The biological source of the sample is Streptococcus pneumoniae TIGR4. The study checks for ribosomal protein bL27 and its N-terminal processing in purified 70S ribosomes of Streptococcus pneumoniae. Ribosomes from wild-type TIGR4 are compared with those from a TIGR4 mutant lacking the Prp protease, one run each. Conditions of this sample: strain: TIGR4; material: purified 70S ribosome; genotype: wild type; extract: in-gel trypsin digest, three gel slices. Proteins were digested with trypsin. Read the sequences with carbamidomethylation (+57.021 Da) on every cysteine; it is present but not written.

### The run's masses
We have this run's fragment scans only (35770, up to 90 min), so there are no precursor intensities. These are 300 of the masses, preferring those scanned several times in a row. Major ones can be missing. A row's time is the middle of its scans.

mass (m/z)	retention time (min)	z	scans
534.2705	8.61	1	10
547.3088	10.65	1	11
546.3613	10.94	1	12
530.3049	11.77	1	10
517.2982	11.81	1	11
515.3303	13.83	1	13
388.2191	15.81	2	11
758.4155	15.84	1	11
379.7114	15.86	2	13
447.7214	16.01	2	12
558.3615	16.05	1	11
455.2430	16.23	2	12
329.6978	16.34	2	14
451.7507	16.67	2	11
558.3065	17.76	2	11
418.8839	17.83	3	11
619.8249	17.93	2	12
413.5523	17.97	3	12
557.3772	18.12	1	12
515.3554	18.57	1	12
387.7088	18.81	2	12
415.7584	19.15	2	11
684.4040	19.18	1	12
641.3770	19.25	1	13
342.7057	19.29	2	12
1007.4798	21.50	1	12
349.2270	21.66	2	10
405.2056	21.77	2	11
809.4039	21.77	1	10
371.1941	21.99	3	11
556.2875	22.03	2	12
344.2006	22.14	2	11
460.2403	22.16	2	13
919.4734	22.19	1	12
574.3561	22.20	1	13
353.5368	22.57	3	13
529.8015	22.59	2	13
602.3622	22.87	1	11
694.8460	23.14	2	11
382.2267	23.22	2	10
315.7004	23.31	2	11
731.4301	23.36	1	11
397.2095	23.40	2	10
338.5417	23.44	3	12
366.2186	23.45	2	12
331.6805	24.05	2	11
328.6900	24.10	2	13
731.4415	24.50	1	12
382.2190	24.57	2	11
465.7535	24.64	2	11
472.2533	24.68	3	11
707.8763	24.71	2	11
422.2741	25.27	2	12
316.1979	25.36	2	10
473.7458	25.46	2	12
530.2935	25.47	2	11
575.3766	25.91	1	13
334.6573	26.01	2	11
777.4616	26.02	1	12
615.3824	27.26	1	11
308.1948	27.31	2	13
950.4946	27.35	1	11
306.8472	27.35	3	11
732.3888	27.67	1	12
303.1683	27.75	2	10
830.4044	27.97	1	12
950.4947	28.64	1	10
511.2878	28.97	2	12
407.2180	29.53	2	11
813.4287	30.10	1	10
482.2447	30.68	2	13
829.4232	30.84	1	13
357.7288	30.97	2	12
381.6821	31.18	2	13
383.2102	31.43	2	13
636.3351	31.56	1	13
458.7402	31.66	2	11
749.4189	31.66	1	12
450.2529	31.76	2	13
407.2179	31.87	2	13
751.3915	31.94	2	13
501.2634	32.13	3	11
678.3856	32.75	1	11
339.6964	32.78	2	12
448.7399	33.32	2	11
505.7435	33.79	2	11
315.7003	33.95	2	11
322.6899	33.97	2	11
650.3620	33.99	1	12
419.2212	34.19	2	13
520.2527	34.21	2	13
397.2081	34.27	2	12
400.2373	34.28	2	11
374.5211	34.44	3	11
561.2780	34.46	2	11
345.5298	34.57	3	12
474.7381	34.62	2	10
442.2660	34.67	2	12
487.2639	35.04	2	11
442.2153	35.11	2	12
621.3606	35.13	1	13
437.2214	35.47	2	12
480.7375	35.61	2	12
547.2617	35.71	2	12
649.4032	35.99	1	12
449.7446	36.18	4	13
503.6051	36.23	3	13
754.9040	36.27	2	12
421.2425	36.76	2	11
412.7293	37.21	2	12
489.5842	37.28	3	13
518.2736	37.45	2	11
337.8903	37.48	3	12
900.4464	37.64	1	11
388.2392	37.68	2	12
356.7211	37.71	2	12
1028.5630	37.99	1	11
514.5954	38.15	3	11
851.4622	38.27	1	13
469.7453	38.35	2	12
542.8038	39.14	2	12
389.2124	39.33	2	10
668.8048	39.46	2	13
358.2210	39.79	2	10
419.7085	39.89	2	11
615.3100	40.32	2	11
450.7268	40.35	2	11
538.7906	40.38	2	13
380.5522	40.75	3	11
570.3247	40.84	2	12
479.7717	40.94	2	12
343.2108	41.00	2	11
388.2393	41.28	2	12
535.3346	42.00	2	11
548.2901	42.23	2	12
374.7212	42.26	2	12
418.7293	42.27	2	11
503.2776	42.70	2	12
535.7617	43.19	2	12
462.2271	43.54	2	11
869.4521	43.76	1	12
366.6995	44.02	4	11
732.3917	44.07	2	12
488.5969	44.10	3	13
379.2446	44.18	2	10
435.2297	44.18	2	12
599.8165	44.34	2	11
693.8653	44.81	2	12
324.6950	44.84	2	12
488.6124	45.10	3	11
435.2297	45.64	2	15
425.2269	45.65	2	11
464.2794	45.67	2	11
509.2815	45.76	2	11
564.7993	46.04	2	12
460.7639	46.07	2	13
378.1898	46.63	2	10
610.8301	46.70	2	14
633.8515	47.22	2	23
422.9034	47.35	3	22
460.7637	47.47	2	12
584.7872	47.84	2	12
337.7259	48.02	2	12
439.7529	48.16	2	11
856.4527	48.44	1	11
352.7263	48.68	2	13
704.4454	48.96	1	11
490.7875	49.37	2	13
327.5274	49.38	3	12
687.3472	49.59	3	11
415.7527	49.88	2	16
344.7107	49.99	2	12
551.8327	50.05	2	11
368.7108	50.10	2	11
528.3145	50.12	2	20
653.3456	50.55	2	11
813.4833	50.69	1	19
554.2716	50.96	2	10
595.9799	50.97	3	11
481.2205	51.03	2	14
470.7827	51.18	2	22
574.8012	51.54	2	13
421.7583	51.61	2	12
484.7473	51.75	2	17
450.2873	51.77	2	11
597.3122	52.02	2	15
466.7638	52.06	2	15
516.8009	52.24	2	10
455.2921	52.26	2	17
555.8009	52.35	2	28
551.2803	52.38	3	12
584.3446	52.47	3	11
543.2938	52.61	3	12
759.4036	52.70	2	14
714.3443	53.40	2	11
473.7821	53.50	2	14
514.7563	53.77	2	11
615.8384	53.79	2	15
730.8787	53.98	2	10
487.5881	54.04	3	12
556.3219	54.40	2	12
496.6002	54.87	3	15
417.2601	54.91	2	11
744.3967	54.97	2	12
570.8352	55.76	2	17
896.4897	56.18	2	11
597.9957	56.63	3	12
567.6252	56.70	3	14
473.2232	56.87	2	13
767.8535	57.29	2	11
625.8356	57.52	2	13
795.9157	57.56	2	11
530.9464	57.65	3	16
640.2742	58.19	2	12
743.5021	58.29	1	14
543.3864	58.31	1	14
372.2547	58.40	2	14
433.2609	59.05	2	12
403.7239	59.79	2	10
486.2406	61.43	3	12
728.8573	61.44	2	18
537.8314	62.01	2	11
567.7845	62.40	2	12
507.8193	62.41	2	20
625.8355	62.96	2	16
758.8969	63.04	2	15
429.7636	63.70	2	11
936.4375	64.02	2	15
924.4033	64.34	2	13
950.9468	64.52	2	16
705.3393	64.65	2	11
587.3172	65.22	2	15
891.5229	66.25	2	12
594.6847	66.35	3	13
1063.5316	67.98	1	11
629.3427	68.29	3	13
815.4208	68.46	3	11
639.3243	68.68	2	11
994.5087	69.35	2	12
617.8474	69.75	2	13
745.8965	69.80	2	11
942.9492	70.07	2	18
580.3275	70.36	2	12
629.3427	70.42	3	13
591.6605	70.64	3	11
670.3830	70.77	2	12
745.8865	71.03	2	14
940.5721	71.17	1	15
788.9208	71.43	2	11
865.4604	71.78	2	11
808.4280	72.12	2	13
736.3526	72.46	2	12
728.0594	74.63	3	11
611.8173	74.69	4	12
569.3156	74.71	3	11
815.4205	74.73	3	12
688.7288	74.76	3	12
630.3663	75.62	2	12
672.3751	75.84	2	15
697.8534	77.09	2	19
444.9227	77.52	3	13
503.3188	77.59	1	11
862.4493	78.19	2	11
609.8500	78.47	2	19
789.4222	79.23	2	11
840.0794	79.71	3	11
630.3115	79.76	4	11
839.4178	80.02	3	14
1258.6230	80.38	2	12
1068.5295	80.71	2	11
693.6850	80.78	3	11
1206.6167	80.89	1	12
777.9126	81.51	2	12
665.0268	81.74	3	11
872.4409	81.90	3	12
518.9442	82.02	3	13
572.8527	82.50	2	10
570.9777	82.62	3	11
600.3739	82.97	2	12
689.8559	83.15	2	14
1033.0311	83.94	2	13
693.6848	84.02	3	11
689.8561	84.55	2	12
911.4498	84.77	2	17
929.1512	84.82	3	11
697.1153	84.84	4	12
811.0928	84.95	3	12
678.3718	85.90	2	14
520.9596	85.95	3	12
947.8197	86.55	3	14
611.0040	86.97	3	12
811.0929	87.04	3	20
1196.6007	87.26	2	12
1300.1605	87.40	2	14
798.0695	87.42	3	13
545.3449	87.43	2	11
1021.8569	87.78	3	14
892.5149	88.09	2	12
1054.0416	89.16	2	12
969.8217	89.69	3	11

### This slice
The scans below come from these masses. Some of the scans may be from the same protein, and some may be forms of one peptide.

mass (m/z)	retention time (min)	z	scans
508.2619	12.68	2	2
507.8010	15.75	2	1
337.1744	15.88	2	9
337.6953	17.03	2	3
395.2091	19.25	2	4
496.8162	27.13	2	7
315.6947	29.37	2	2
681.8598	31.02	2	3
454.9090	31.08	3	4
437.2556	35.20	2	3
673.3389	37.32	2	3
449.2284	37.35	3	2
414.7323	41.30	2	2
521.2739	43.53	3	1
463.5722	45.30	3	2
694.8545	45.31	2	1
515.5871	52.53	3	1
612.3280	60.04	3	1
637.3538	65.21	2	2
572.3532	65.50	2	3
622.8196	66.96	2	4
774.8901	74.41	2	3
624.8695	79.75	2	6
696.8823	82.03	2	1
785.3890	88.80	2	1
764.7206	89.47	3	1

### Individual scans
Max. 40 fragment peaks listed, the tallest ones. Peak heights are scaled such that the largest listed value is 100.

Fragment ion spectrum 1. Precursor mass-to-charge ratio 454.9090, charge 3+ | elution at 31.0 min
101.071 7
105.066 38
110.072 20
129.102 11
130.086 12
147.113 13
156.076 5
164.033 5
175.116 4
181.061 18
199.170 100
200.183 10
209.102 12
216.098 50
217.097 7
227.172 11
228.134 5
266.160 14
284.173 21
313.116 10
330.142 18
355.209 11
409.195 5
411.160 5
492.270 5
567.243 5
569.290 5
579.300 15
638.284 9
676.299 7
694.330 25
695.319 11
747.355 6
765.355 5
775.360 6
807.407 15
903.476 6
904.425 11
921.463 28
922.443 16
Possible identities:
1. IISQNLDSHAHK 99%
What each peak is: 101.071 [imm Q], 110.072 [imm H], 129.102 [y1-H2O], 130.086 [y1-NH3], 147.113 [y1], 227.172 [b2], 266.160 [y2-H2O], 284.173 [y2], 330.142 [internal SQN], 355.209 [y3], 411.160 [internal DSHA], 492.270 [y4], 579.300 [y5], 694.330 [y6], 807.407 [y7], 904.425 [y8-NH3], 921.463 [y8]

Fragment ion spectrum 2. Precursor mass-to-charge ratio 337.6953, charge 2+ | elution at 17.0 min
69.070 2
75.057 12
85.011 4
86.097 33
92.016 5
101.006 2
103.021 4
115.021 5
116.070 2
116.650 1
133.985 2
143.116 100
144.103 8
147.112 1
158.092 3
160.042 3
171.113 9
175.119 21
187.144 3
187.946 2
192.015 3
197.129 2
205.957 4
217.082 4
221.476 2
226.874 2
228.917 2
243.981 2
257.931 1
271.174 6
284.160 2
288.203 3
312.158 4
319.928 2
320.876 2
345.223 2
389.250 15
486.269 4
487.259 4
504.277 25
Possible identities: no confident match

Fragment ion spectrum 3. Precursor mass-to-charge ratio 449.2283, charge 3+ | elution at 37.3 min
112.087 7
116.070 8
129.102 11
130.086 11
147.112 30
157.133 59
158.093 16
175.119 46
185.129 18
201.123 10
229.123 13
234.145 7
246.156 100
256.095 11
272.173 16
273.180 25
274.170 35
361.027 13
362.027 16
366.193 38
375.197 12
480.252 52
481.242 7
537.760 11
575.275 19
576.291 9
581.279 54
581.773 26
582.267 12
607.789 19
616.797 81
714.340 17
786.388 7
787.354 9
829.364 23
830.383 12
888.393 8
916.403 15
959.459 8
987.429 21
Possible identities:
1. IASDIDRAEEAR 99%
What each peak is: 112.087 [imm R-NH3], 157.133 [a2], 158.093 [y1-NH3], 175.119 [y1], 185.129 [b2], 246.156 [y2], 366.193 [y6^2+], 375.197 [y3], 480.252 [y8^2+], 537.760 [y9^2+], 575.275 [y5], 581.279 [y10^2+], 607.789 [y11-H2O^2+], 616.797 [y11^2+]

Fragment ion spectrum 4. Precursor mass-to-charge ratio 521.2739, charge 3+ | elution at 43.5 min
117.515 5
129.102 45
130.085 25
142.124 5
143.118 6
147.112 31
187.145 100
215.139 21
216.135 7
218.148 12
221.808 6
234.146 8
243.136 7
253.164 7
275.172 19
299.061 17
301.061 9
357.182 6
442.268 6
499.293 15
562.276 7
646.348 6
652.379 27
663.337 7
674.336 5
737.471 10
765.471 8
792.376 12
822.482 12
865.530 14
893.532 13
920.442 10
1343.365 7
Possible identities:
1. TIIENAKETAEQSK 90%
What each peak is: 129.102 [y1-H2O], 130.085 [y1-NH3], 147.112 [y1], 187.145 [a2], 215.139 [b2], 216.135 [y2-H2O], 234.146 [y2], 562.276 [y5], 663.337 [y6], 674.336 [y12^2+], 792.376 [y7]

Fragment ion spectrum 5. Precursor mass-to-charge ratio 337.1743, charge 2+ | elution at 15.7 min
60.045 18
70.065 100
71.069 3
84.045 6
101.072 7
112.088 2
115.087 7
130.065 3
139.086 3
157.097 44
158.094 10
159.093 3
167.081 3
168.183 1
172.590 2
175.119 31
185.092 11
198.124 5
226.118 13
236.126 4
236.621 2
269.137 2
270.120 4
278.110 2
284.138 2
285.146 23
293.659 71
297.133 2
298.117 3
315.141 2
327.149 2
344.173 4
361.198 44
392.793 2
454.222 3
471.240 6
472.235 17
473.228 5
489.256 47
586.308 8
Possible identities: none found

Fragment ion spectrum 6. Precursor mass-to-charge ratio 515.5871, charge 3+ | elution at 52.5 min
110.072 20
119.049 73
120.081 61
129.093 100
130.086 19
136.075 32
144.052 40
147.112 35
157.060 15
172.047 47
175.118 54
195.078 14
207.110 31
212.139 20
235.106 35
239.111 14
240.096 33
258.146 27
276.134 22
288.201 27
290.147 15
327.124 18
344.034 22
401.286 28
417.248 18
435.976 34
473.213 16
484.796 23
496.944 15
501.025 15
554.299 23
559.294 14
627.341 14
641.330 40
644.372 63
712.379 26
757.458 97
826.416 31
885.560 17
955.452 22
Possible identities:
1. QQSFVENASHELR 99%
What each peak is: 110.072 [imm H], 120.081 [imm F], 175.118 [y1], 239.111 [b2-H2O], 240.096 [b2-NH3], 288.201 [y2], 327.124 [b3-NH3], 417.248 [y3], 473.213 [b4-H2O], 554.299 [y4], 641.330 [y5], 712.379 [y6], 826.416 [y7], 955.452 [y8]

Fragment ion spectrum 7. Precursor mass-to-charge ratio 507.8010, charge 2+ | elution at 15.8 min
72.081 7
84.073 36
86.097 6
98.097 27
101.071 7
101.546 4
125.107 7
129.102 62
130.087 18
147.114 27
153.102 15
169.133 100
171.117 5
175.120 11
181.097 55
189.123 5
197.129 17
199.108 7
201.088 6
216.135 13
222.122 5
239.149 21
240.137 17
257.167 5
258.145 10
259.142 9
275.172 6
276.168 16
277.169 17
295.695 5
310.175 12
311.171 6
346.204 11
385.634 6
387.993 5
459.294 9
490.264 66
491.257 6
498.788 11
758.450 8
Possible identities:
1. QKAEVLAQK 99%
What each peak is: 72.081 [imm V], 86.097 [imm L/I], 101.071 [a1], 129.102 [y1-H2O], 130.087 [y1-NH3], 147.114 [y1], 239.149 [b2-H2O], 240.137 [b2-NH3], 258.145 [y2-NH3], 275.172 [y2], 311.171 [b3-NH3], 346.204 [y3], 459.294 [y4], 498.788 [p-H2O^2+], 758.450 [y7]

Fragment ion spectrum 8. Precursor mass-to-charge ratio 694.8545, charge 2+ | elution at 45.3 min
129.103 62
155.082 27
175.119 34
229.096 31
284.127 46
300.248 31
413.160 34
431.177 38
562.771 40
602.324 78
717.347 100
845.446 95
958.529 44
Possible identities:
1. ATEEIKDLENAR 90%
What each peak is: 155.082 [b2-H2O], 175.119 [y1], 284.127 [b3-H2O], 431.177 [b4], 602.324 [y5], 717.347 [y6], 845.446 [y7], 958.529 [y8]

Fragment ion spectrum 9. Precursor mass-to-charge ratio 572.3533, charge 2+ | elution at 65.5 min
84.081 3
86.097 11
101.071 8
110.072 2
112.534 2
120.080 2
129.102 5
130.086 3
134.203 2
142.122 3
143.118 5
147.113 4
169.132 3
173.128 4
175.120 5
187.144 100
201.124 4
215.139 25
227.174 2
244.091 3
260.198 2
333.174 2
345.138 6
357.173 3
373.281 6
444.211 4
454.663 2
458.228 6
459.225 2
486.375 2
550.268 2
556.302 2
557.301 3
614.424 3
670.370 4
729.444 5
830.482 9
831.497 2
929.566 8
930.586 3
Possible identities:
1. TIVTDQLLLK 99%
What each peak is: 84.081 [imm K-NH3], 86.097 [imm L/I], 101.071 [imm Q], 129.102 [y1-H2O], 130.086 [y1-NH3], 147.113 [y1], 173.128 [internal VT-CO], 187.144 [a2], 201.124 [internal VT], 215.139 [b2], 227.174 [internal LL], 244.091 [internal DQ], 260.198 [y2], 345.138 [internal TDQ], 373.281 [y3], 444.211 [internal VTDQ], 458.228 [internal TDQL], 614.424 [y5], 729.444 [y6], 929.566 [y8]

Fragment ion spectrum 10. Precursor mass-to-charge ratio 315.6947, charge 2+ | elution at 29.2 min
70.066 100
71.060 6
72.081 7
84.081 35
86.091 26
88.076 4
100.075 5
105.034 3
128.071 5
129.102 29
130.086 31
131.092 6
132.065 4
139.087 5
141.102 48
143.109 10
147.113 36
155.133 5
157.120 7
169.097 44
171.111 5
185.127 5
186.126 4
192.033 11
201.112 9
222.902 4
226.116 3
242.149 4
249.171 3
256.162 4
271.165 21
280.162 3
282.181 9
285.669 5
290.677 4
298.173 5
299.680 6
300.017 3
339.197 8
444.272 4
Possible identities: unassigned

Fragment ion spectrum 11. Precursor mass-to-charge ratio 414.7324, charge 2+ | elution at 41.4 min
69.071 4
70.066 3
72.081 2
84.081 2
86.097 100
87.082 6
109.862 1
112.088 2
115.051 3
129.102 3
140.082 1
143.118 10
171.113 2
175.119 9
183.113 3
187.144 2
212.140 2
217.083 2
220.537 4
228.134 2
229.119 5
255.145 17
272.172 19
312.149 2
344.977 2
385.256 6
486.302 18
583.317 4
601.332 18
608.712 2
Possible identities:
1. GGIDTIPR 99%
What each peak is: 70.066 [imm P], 86.097 [imm L/I], 112.088 [imm R-NH3], 115.051 [b2], 143.118 [internal GI-CO], 171.113 [internal GI], 175.119 [y1], 217.083 [internal DT], 228.134 [b3], 229.119 [internal ID], 255.145 [y2-NH3], 272.172 [y2], 385.256 [y3], 486.302 [y4], 583.317 [y5-H2O], 601.332 [y5]

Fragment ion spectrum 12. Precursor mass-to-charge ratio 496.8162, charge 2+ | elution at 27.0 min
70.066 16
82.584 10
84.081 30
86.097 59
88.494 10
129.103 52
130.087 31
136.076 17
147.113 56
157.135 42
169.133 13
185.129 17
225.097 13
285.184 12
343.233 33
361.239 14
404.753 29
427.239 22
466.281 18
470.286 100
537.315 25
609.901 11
Possible identities: no reliable match

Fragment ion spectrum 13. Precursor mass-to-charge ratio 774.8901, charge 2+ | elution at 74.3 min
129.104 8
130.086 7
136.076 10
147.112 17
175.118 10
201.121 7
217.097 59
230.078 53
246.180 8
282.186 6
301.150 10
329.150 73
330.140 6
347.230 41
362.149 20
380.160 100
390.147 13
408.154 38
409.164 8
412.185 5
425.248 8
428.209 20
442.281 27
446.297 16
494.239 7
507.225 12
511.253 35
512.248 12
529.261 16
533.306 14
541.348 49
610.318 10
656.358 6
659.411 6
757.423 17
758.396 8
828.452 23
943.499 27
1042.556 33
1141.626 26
Possible identities: not identified

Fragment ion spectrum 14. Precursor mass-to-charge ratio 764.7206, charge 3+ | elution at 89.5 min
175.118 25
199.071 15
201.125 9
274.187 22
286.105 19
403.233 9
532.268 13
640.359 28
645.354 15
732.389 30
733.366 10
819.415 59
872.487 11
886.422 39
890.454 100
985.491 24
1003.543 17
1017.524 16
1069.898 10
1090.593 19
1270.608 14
Possible identities:
1. KPEATIMDVSESIASSLEEVR isolated at M+1 99%
What each peak is: 175.118 [y1], 274.187 [y2], 403.233 [y3], 532.268 [y4], 640.359 [b6], 645.354 [y5], 732.389 [y6], 819.415 [y7], 886.422 [b8], 890.454 [y8], 985.491 [b9], 1003.543 [y9], 1090.593 [y10], 1270.608 [b12-H2O]

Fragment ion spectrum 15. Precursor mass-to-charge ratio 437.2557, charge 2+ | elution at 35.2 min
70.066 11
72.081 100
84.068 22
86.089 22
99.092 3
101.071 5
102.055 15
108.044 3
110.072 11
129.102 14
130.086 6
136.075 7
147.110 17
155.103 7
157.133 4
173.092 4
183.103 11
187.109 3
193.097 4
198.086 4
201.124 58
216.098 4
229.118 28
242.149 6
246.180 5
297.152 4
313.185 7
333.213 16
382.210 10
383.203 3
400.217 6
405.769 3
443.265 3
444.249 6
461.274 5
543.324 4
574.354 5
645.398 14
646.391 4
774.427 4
Possible identities:
1. VEALQSVK 99%
What each peak is: 72.081 [imm V], 101.071 [imm Q], 102.055 [imm E], 129.102 [y1-H2O], 130.086 [y1-NH3], 187.109 [internal SV], 198.086 [internal QS-H2O], 201.124 [a2], 216.098 [internal QS], 229.118 [b2], 242.149 [internal LQ], 246.180 [y2], 313.185 [internal ALQ], 333.213 [y3], 400.217 [internal ALQS], 443.265 [y4-H2O], 444.249 [y4-NH3], 461.274 [y4], 574.354 [y5], 645.398 [y6], 774.427 [y7]

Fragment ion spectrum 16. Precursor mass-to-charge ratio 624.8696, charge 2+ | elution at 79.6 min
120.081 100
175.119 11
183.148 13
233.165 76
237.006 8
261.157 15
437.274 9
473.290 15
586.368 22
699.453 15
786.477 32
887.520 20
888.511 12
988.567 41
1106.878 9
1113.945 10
Possible identities:
1. FLTTSLLNLAR 99%
What each peak is: 120.081 [imm F], 175.119 [y1], 233.165 [a2], 261.157 [b2], 473.290 [y4], 586.368 [y5], 699.453 [y6], 786.477 [y7], 887.520 [y8], 988.567 [y9]

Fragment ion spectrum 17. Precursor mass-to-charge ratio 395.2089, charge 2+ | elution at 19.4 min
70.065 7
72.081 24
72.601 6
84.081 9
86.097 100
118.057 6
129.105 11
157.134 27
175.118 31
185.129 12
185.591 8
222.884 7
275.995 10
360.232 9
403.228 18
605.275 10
Possible identities:
1. IASDIDR 70%
What each peak is: 86.097 [imm L/I], 157.134 [a2], 175.118 [y1], 185.129 [b2], 403.228 [y3]

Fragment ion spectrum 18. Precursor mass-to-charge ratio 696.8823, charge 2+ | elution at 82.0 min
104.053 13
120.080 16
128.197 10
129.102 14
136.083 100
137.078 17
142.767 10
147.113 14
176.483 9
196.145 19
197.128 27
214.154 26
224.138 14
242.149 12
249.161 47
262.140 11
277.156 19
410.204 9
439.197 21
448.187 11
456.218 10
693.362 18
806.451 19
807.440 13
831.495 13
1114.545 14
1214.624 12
Possible identities:
1. QLMTILFDNAVK 90%
What each peak is: 104.053 [imm M], 120.080 [imm F], 129.102 [y1-H2O], 147.113 [y1], 214.154 [a2], 224.138 [b2-H2O], 242.149 [b2], 693.362 [y6], 806.451 [y7]

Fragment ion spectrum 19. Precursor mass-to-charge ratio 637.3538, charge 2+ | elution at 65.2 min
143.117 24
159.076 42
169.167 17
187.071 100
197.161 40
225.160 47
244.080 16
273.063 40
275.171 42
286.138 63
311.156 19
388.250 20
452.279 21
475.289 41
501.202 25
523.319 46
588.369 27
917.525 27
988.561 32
Possible identities:
1. GEVADLTISLAGK 99%
What each peak is: 159.076 [a2], 187.071 [b2], 275.171 [y3], 286.138 [b3], 388.250 [y4], 475.289 [y5], 588.369 [y6], 917.525 [y9], 988.561 [y10]

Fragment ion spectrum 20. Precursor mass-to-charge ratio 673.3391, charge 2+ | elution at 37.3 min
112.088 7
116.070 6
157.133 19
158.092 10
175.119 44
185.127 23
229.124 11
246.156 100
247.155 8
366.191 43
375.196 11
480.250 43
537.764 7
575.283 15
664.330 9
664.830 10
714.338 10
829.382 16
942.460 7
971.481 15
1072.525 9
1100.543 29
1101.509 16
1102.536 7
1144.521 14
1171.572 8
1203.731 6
The same neutral mass as scan 3, at another charge and at about the same time. The peaks in common include that scan's b2, y1, y2, y3, y5, y6^2+, y8^2+ and y9^2+.
Possible identities:
1. IASDIDRAEEAR 99%
What each peak is: 112.088 [imm R-NH3], 157.133 [a2], 158.092 [y1-NH3], 175.119 [y1], 185.127 [b2], 246.156 [y2], 366.191 [y6^2+], 375.196 [y3], 480.250 [y8^2+], 537.764 [y9^2+], 575.283 [y5], 664.330 [p-H2O^2+], 664.830 [p-NH3^2+], 829.382 [y7-NH3], 942.460 [y8-NH3], 971.481 [b9], 1072.525 [a10], 1100.543 [b10], 1144.521 [y10-NH3], 1171.572 [b11]

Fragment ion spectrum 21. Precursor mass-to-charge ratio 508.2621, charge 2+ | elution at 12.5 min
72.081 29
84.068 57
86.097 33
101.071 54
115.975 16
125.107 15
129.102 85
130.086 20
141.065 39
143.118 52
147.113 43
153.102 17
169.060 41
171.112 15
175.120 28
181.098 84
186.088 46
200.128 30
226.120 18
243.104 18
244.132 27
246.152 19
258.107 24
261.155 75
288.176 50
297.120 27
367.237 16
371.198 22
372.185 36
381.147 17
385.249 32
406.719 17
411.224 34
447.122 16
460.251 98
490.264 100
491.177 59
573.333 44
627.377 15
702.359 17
Possible identities:
1. ANQEIAQNK 99%
What each peak is: 86.097 [imm L/I], 101.071 [imm Q], 129.102 [y1-H2O], 130.086 [y1-NH3], 147.113 [y1], 169.060 [b2-NH3], 186.088 [b2], 244.132 [y2-NH3], 261.155 [y2], 297.120 [b3-NH3], 372.185 [y3-NH3], 406.719 [y7-H2O^2+], 460.251 [y4], 573.333 [y5]

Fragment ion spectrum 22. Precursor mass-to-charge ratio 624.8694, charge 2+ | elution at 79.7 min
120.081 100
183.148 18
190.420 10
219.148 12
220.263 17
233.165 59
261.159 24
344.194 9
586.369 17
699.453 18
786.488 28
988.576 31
The same precursor as scan 16 and at about the same time. Shared peaks include scan 16's b2, y5, y6, y7 and y9.
Possible identities:
1. FLTTSLLNLAR 90%
What each peak is: 120.081 [imm F], 233.165 [a2], 261.159 [b2], 344.194 [b3-H2O], 586.369 [y5], 699.453 [y6], 786.488 [y7], 988.576 [y9]

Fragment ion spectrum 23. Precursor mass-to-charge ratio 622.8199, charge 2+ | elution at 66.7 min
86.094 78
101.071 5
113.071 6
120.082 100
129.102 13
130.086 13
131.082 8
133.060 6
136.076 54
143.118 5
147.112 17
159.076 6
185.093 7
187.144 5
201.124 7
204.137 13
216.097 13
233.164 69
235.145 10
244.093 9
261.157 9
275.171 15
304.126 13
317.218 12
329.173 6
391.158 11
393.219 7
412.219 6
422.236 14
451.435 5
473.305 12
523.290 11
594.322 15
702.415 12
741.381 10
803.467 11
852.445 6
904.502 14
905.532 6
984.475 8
Possible identities:
1. FIDQFATFAGK 99%
What each peak is: 86.094 [imm L/I], 101.071 [imm Q], 120.082 [imm F], 129.102 [y1-H2O], 130.086 [y1-NH3], 147.112 [y1], 204.137 [y2], 216.097 [internal DQ-CO], 233.164 [a2], 244.093 [internal DQ], 261.157 [b2], 275.171 [y3], 391.158 [internal DQF], 422.236 [y4], 523.290 [y5], 594.322 [y6], 741.381 [y7], 984.475 [y9]

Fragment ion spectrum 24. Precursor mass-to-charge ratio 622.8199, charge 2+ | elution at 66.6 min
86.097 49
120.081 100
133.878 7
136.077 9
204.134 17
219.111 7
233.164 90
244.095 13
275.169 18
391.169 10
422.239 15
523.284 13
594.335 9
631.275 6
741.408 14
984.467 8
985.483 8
Same precursor as scan 23 and at about the same time. The peaks in common include that scan's y2, y3, y4, y5, y6 and y9.
Possible identities:
1. FIDQFATFAGK 99%
What each peak is: 86.097 [imm L/I], 120.081 [imm F], 204.134 [y2], 219.111 [internal FA], 233.164 [a2], 275.169 [y3], 422.239 [y4], 523.284 [y5], 594.335 [y6], 984.467 [y9]

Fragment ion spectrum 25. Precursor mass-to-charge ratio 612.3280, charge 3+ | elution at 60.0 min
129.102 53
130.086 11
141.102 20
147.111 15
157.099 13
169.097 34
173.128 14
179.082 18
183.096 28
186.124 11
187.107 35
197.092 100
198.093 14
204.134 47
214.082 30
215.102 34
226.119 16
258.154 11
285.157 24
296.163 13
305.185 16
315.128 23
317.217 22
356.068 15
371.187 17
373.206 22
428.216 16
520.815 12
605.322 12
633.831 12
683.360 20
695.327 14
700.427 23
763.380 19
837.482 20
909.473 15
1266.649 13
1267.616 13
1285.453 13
Possible identities: none found

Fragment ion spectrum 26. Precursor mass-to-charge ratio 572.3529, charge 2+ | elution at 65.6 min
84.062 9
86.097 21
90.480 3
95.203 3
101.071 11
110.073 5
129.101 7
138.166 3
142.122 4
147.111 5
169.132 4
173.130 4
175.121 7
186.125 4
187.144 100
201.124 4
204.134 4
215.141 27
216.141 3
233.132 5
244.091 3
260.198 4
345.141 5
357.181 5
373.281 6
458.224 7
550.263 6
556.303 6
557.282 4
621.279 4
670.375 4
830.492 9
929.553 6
The same precursor as scan 9 and at about the same time. The peaks in common include scan 9's b2, y1, y2, y3 and y8.
Possible identities:
1. TIVTDQLLLK 99%
What each peak is: 86.097 [imm L/I], 101.071 [imm Q], 129.101 [y1-H2O], 147.111 [y1], 173.130 [internal VT-CO], 187.144 [a2], 201.124 [internal VT], 215.141 [b2], 244.091 [internal DQ], 260.198 [y2], 345.141 [internal TDQ], 373.281 [y3], 458.224 [internal TDQL], 830.492 [y7], 929.553 [y8]

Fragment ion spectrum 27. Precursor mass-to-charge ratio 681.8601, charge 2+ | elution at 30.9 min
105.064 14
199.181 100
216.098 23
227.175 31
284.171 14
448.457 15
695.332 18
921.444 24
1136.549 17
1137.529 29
The same neutral mass as scan 1, in a different charge state and at about the same time. Shared peaks include that scan's b2, y2 and y8.
Possible identities:
1. IISQNLDSHAHK 90%
What each peak is: 199.181 [a2], 216.098 [internal SQ], 227.175 [b2], 284.171 [y2], 921.444 [y8], 1136.549 [y10]

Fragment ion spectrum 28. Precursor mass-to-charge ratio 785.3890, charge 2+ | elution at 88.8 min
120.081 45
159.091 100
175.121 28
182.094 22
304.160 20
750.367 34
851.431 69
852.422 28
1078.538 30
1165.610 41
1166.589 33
Possible identities:
1. FAWSNITGIFEER 90%
What each peak is: 120.081 [imm F], 159.091 [imm W], 175.121 [y1], 304.160 [y2], 750.367 [y6], 851.431 [y7], 1078.538 [y9]

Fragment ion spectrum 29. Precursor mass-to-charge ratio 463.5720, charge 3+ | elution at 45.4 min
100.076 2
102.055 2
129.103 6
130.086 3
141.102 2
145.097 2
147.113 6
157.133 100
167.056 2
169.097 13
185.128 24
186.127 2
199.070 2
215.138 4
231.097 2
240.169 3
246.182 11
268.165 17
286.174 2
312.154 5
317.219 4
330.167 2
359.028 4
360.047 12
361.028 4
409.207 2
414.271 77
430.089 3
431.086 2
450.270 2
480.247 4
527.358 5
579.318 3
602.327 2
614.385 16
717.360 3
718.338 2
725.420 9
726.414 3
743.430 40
Possible identities:
1. ATEEIKDLENAR 60%
What each peak is: 102.055 [imm E], 145.097 [a2], 602.327 [y5], 717.360 [y6]
Looks chimeric with: AIESIPAVK [z=2] - 147.113 [y1], 185.128 [b2], 246.182 [y2], 317.219 [y3], 414.271 [y4], 527.358 [y5], 614.385 [y6], 743.430 [y7]

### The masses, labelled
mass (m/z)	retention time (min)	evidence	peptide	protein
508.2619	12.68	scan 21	ANQEIAQNK	atpF
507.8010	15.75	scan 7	QKAEVLAQK	atpF
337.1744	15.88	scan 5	unlabelled	-
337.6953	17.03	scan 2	unlabelled	-
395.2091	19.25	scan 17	IASDIDR (uncertain)	atpF, if the peptide is right
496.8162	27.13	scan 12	unlabelled	-
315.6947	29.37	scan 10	unlabelled	-
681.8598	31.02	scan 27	IISQNLDSHAHK	atpF
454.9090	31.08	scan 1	IISQNLDSHAHK	atpF
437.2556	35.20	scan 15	VEALQSVK	atpF
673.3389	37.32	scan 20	IASDIDRAEEAR	atpF
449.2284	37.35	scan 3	IASDIDRAEEAR	atpF
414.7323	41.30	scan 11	GGIDTIPR	Amino acid ABC transporter, permease protein (A0A0H2UQS3)
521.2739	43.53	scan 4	TIIENAKETAEQSK	atpF
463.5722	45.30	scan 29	ATEEIKDLENAR (uncertain)	ciaH, if the peptide is right
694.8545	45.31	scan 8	ATEEIKDLENAR	ciaH
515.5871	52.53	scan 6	QQSFVENASHELR	ciaH
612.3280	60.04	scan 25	unlabelled	-
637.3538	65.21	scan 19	GEVADLTISLAGK	atpF
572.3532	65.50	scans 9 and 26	TIVTDQLLLK	ciaH
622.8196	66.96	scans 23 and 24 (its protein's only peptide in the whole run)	FIDQFATFAGK	Permease IIC component (A0A0H2URV4) (rests on one peptide)
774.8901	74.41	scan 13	unlabelled	-
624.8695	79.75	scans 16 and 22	FLTTSLLNLAR	ciaH
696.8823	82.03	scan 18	QLMTILFDNAVK	ciaH
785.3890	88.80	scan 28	FAWSNITGIFEER	atpF
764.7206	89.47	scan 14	KPEATIMDVSESIASSLEEVR isolated at M+1	ciaH

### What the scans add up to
- Scans 1, 3, 4, 7, 15, 19, 20, 21, 27 and 28: 8 peptides of ATP synthase subunit b (atpF, P0A2Z2). These scans cover residues 29-41, 45-65, 79-92 and 110-151 of its 164 residues. Scan 17 may belong here too.
- Scans 6, 8, 9, 14, 16, 18, 22 and 26: 6 peptides of Sensor protein CiaH (ciaH, P0A4I5). These scans cover residues 69-80, 217-229, 245-265, 269-279 and 323-344 of its 444 residues. Scan 29 may belong here too.